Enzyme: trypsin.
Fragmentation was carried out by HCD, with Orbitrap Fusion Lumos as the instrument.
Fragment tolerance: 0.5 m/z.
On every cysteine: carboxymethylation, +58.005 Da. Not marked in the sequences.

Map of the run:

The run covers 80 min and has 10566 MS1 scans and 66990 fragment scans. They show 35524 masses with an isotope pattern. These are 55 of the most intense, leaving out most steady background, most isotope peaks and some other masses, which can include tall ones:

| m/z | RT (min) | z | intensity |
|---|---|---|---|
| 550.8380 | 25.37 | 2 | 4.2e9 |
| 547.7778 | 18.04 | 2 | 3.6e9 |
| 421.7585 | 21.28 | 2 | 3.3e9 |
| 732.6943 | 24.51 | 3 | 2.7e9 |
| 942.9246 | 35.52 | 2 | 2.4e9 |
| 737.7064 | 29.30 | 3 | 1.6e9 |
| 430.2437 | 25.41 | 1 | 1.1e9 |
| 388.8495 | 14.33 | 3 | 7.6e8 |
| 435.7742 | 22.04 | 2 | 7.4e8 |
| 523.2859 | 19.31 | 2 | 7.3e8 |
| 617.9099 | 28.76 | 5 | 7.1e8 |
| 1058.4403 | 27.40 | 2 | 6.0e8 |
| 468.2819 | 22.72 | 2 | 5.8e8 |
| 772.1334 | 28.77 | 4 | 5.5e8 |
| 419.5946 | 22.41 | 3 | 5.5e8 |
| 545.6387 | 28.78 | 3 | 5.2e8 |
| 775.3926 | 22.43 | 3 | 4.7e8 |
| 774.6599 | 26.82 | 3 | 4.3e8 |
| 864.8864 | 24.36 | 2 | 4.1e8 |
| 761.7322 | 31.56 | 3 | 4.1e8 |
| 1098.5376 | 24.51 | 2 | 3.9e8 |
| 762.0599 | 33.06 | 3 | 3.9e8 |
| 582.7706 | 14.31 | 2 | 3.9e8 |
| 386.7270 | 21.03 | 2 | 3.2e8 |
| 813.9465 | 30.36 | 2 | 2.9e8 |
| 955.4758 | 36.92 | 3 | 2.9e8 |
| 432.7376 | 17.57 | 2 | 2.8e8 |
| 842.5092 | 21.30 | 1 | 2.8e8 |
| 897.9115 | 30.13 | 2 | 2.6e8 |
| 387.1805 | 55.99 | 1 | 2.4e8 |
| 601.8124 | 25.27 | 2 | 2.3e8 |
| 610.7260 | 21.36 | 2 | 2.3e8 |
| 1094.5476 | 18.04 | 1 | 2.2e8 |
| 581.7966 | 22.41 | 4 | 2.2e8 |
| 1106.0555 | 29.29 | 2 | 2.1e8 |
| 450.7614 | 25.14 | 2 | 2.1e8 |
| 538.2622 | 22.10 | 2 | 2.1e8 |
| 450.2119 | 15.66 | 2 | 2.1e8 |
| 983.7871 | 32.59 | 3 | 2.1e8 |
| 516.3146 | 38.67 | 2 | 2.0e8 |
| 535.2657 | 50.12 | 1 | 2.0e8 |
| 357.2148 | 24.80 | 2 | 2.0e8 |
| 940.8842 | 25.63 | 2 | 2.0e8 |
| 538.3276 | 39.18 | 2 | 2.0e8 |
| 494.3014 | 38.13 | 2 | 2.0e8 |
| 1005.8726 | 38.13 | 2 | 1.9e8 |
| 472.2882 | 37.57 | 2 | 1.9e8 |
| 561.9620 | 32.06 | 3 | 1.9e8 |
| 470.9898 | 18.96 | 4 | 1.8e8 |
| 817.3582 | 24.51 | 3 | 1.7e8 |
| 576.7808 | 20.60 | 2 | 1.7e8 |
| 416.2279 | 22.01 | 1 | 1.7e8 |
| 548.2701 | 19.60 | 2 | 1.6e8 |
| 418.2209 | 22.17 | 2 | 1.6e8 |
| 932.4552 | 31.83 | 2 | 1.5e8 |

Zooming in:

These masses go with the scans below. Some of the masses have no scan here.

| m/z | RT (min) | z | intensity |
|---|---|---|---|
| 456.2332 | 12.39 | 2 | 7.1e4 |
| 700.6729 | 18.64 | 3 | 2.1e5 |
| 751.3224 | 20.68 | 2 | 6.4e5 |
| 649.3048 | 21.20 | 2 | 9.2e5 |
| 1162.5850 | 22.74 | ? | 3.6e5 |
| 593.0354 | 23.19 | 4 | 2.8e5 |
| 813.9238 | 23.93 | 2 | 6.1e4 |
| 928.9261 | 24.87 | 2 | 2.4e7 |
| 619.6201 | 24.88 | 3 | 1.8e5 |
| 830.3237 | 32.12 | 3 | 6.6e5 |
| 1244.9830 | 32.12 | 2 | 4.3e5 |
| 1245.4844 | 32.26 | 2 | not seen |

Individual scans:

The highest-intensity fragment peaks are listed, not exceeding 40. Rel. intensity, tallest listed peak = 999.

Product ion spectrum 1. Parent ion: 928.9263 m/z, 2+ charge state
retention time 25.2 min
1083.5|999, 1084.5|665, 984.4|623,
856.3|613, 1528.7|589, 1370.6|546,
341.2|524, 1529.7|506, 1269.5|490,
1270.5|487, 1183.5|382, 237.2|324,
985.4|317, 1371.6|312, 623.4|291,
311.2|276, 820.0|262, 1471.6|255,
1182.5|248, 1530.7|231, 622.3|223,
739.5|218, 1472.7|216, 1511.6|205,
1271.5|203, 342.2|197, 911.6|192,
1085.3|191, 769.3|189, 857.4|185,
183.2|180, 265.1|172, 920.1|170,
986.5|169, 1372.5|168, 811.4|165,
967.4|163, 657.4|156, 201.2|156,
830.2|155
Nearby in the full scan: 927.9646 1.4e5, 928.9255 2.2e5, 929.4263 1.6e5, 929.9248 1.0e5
Candidates, best first: {"VTQGTTSVVQSFNRGDC": 0.99}
Fragment ions: 183.2 is b2-H2O, 201.2 is b2, 311.2 is b3-H2O, 622.3 is y5, 657.4 is b7-H2O, 769.3 is y6, 820.0 is y15-H2O(2+), 856.3 is y7, 857.4 is y7+i, 920.1 is parent-H2O(2+), 967.4 is y8-NH3, 984.4 is y8, 985.4 is y8+i, 1083.5 is y9, 1084.5 is y9+i, 1182.5 is y10, 1269.5 is y11, 1270.5 is y11+i, 1370.6 is y12, 1371.6 is y12+i, 1471.6 is y13, 1472.7 is y13+i, 1511.6 is y14-NH3, 1528.7 is y14, 1529.7 is y14+i

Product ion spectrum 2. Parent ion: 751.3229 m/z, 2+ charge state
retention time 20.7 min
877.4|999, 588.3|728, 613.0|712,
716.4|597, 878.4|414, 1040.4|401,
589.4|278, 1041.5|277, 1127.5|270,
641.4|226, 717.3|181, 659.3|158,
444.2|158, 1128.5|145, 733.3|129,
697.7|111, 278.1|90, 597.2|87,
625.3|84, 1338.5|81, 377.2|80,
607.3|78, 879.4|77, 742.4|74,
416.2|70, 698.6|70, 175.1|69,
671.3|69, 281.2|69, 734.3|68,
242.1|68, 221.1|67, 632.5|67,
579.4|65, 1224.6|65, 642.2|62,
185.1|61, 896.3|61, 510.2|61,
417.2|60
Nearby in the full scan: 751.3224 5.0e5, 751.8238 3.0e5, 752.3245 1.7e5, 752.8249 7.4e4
Candidates, best first: {"YGGPSYCGAPTSQR": 0.99}
Fragment ions: 175.1 is y1, 221.1 is b2, 278.1 is b3, 444.2 is b5-H2O, 588.3 is y5, 589.4 is y5+i, 597.2 is a6, 607.3 is b6-H2O, 613.0 is y11(2+), 625.3 is b6, 632.5 is y12-H2O(2+), 641.4 is y12(2+) or y6-H2O, 659.3 is y6, 716.4 is y7, 717.3 is y7+i, 742.4 is parent-H2O(2+), 877.4 is y8, 878.4 is y8+i, 896.3 is b9-H2O, 1040.4 is y9, 1041.5 is y9+i, 1127.5 is y10, 1128.5 is y10+i, 1224.6 is y11, 1338.5 is y13

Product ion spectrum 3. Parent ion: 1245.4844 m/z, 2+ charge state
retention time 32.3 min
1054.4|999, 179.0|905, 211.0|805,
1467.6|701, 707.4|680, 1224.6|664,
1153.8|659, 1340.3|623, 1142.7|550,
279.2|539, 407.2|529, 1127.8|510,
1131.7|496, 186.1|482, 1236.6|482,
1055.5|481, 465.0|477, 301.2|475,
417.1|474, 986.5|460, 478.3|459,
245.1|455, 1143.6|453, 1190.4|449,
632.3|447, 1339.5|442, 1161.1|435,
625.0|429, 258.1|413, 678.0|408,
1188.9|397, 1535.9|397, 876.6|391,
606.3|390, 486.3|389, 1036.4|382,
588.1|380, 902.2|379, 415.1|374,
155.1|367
Candidates, best first: {"NADMSEDMQQDAVDCATQAMEK as its M+1 isotope": 0.99}
Fragment ions: 186.1 is b2, 301.2 is b3, 407.2 is y3, 415.1 is b4-NH3, 478.3 is y4, 606.3 is y5, 707.4 is y6, 1054.4 is y9, 1055.5 is y9+i, 1224.6 is y11, 1339.5 is y12, 1467.6 is y13

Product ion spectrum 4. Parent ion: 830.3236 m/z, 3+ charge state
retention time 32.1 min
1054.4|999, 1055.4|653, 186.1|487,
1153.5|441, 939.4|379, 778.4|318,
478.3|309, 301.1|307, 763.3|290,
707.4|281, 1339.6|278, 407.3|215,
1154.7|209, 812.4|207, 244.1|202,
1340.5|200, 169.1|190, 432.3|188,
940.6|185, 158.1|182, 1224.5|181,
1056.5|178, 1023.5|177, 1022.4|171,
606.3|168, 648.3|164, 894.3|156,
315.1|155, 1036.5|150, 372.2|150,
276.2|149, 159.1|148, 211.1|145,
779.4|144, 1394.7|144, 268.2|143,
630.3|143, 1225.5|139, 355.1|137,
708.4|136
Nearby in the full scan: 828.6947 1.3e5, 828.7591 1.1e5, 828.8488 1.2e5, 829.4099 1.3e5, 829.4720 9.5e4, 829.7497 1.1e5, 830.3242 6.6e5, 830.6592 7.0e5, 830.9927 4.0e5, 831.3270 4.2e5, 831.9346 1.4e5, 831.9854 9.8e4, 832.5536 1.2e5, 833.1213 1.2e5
Candidates, best first: {"NADMSEDMQQDAVDCATQAMEK": 0.99}
Fragment ions: 158.1 is a2, 169.1 is b2-NH3, 186.1 is b2, 276.2 is y2, 301.1 is b3, 407.3 is y3, 432.3 is b4, 478.3 is y4, 606.3 is y5, 630.3 is b6-H2O, 648.3 is b6, 707.4 is y6, 708.4 is y6+i, 763.3 is b7, 778.4 is y7, 779.4 is y7+i, 894.3 is b8, 939.4 is y8, 940.6 is y8+i, 1022.4 is b9, 1036.5 is y9-H2O, 1054.4 is y9, 1055.4 is y9+i, 1153.5 is y10, 1154.7 is y10+i, 1224.5 is y11, 1225.5 is y11+i, 1339.6 is y12, 1340.5 is y12+i

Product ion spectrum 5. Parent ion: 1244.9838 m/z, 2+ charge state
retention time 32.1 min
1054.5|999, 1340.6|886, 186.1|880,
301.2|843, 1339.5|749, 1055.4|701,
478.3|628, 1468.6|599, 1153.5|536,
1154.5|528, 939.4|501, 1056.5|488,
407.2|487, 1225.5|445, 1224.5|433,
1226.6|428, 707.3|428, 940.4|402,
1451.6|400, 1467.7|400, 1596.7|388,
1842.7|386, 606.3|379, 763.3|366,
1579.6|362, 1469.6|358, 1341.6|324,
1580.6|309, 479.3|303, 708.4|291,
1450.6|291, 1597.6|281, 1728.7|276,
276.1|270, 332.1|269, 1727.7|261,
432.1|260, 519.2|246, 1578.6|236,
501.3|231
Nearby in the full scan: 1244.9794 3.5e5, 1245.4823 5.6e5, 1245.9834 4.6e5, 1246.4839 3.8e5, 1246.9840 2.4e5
The same neutral mass as scan 4, in a different charge state and at about the same time. Shared peaks include scan 4's y4, y5, y6, y8, y9, y10, y11 and y12.
Candidates, best first: {"NADMSEDMQQDAVDCATQAMEK": 0.99}
Fragment ions: 186.1 is b2, 276.1 is y2, 301.2 is b3, 407.2 is y3, 432.1 is b4, 478.3 is y4, 501.3 is b5-H2O, 519.2 is b5, 606.3 is y5, 707.3 is y6, 763.3 is b7, 939.4 is y8, 1054.5 is y9, 1055.4 is y9+i, 1153.5 is y10, 1224.5 is y11, 1339.5 is y12, 1450.6 is y13-NH3, 1467.7 is y13, 1578.6 is y14-NH3

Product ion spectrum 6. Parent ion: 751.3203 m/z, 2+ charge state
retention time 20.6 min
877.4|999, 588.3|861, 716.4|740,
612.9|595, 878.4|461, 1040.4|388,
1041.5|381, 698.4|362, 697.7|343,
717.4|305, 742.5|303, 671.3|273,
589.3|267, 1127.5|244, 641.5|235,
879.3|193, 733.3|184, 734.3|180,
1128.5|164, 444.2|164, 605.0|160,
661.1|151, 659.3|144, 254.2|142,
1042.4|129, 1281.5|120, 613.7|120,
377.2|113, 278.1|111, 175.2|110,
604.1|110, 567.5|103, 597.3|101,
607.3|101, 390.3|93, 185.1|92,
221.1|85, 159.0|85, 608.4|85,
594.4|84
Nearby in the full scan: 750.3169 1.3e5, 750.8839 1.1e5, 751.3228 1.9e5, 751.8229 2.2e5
Same precursor as scan 2 and at about the same time. Recurring here: that scan's y1, y5, y6, y7, y8, y9, y10 and y11(2+).
Candidates, best first: {"YGGPSYCGAPTSQR": 0.99}
Fragment ions: 175.2 is y1, 221.1 is b2, 278.1 is b3, 390.3 is y3, 444.2 is b5-H2O, 588.3 is y5, 589.3 is y5+i, 597.3 is a6, 607.3 is b6-H2O, 612.9 is y11(2+), 641.5 is y12(2+), 659.3 is y6, 716.4 is y7, 717.4 is y7+i, 742.5 is parent-H2O(2+), 877.4 is y8, 878.4 is y8+i, 1040.4 is y9, 1127.5 is y10, 1128.5 is y10+i, 1281.5 is y12

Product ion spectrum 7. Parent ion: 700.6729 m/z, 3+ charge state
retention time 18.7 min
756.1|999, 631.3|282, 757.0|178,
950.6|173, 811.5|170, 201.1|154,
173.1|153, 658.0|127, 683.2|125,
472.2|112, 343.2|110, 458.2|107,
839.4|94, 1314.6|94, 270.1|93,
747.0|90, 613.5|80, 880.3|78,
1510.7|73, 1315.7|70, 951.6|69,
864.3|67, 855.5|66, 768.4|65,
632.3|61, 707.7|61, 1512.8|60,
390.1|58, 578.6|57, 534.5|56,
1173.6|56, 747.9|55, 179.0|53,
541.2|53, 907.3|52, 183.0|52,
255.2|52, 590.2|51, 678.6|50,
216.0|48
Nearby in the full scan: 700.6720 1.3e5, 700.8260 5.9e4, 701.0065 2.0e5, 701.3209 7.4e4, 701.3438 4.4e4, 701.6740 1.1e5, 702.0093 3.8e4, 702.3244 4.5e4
Candidates, best first: {"VTSSSQPVTCNVAHPATNTK": 0.90}
Fragment ions: 173.1 is a2, 183.0 is b2-H2O, 201.1 is b2, 270.1 is b3-H2O, 472.2 is y13(3+), 590.2 is b6, 631.3 is y6, 632.3 is y6+i, 658.0 is y12(2+) or b13-H2O(2+), 707.7 is y13(2+), 747.0 is y14-H2O(2+), 756.1 is y14(2+), 839.4 is y8, 950.6 is y18(2+), 1314.6 is y12, 1315.7 is y12+i, 1510.7 is y14

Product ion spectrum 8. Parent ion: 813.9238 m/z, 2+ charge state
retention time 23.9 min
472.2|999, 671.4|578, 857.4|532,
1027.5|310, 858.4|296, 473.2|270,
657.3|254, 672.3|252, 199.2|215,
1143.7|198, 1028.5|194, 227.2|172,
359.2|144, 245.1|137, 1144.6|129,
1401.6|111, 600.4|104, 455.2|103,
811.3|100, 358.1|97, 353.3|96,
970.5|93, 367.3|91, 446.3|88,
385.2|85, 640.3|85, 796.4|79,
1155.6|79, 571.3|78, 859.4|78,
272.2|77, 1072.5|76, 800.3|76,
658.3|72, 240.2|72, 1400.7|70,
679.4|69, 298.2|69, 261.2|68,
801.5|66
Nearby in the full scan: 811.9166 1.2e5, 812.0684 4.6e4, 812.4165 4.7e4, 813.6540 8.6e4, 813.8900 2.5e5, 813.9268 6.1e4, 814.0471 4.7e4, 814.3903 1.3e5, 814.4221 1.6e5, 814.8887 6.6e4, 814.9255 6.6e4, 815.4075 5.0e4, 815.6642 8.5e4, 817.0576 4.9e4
Candidates, best first: {"LIASVADDEAAVPNNK": 0.95}
Fragment ions: 199.2 is a2, 227.2 is b2, 261.2 is y2, 298.2 is b3, 358.1 is y3-NH3, 367.3 is b4-H2O, 385.2 is b4, 455.2 is y4-NH3, 472.2 is y4, 473.2 is y4+i, 571.3 is y5, 1072.5 is y10, 1143.7 is y11, 1144.6 is y11+i, 1155.6 is b12, 1400.7 is y14

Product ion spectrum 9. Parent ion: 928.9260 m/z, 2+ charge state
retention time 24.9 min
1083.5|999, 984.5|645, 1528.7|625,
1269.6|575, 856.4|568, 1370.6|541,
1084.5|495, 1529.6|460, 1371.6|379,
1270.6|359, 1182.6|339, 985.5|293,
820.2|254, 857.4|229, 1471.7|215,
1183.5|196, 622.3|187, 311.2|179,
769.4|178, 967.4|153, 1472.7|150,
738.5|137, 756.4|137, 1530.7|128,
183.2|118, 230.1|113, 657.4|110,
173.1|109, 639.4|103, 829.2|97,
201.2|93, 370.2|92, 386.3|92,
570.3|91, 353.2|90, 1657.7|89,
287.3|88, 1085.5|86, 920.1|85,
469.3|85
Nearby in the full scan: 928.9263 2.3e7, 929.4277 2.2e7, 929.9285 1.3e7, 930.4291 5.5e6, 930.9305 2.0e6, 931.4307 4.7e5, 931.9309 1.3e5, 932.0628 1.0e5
Same precursor as scan 1 and at about the same time. The peaks in common include scan 1's y7, y8, y9, y10, y11, y12, y13 and y14.
Candidates, best first: {"VTQGTTSVVQSFNRGDC": 0.99}
Fragment ions: 173.1 is a2, 183.2 is b2-H2O, 201.2 is b2, 311.2 is b3-H2O, 386.3 is b4, 469.3 is b5-H2O, 570.3 is b6-H2O, 622.3 is y5, 657.4 is b7-H2O, 756.4 is b8-H2O, 769.4 is y6, 829.2 is y15(2+), 856.4 is y7, 857.4 is y7+i, 920.1 is parent-H2O(2+), 967.4 is y8-NH3, 984.5 is y8, 985.5 is y8+i, 1083.5 is y9, 1084.5 is y9+i, 1182.6 is y10, 1183.5 is y10+i, 1269.6 is y11, 1270.6 is y11+i, 1370.6 is y12, 1371.6 is y12+i, 1471.7 is y13, 1472.7 is y13+i, 1528.7 is y14, 1529.6 is y14+i

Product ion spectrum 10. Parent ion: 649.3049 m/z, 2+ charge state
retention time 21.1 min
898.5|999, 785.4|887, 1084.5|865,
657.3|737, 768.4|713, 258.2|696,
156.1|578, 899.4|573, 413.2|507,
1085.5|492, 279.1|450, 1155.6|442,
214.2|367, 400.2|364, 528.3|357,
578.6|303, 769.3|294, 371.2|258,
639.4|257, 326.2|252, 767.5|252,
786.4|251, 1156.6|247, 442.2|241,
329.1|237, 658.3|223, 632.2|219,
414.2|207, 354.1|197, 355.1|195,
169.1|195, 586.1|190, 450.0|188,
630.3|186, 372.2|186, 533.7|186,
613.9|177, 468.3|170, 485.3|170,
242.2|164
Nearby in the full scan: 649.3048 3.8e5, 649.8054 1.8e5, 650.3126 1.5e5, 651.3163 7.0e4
Candidates, best first: {"AAAGELQEDSGLH": 0.99}
Fragment ions: 156.1 is y1, 214.2 is b3, 326.2 is y3, 329.1 is y6(2+), 400.2 is b5, 413.2 is y4, 450.0 is y8(2+), 485.3 is a6, 528.3 is y5, 578.6 is y11(2+), 613.9 is y12(2+), 657.3 is y6, 658.3 is y6+i, 768.4 is y7-NH3, 769.3 is y7-NH3+i, 785.4 is y7, 786.4 is y7+i, 898.5 is y8, 899.4 is y8+i, 1084.5 is y10, 1085.5 is y10+i, 1155.6 is y11, 1156.6 is y11+i

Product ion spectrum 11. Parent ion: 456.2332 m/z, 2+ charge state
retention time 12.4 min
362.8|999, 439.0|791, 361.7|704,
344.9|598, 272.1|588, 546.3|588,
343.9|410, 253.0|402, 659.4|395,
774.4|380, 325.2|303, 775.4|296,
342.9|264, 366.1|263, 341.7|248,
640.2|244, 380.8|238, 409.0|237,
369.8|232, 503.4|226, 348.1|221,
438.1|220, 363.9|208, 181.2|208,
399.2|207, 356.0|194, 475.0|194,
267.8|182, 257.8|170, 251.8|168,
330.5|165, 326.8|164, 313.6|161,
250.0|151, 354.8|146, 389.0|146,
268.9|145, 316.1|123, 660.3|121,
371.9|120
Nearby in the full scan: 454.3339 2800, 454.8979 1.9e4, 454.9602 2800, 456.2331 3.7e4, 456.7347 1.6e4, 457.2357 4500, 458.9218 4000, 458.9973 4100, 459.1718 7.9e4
Candidates, best first: {"HDIHHPR": 0.98}
Fragment ions: 253.0 is b2, 272.1 is y2, 348.1 is b3-H2O, 366.1 is b3, 409.0 is y3, 503.4 is b4, 546.3 is y4, 640.2 is b5, 659.4 is y5, 660.3 is y5+i, 774.4 is y6

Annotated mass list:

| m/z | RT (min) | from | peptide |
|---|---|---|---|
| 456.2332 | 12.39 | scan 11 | HDIHHPR |
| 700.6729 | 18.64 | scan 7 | VTSSSQPVTCNVAHPATNTK |
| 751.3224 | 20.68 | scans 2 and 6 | YGGPSYCGAPTSQR |
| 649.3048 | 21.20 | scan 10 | AAAGELQEDSGLH |
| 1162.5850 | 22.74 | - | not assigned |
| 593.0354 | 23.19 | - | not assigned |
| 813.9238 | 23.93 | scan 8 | LIASVADDEAAVPNNK |
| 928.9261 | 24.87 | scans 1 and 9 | VTQGTTSVVQSFNRGDC |
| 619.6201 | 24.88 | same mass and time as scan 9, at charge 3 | VTQGTTSVVQSFNRGDC |
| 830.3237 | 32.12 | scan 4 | NADMSEDMQQDAVDCATQAMEK |
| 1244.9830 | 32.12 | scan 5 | NADMSEDMQQDAVDCATQAMEK |
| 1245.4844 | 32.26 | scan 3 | NADMSEDMQQDAVDCATQAMEK as its M+1 isotope |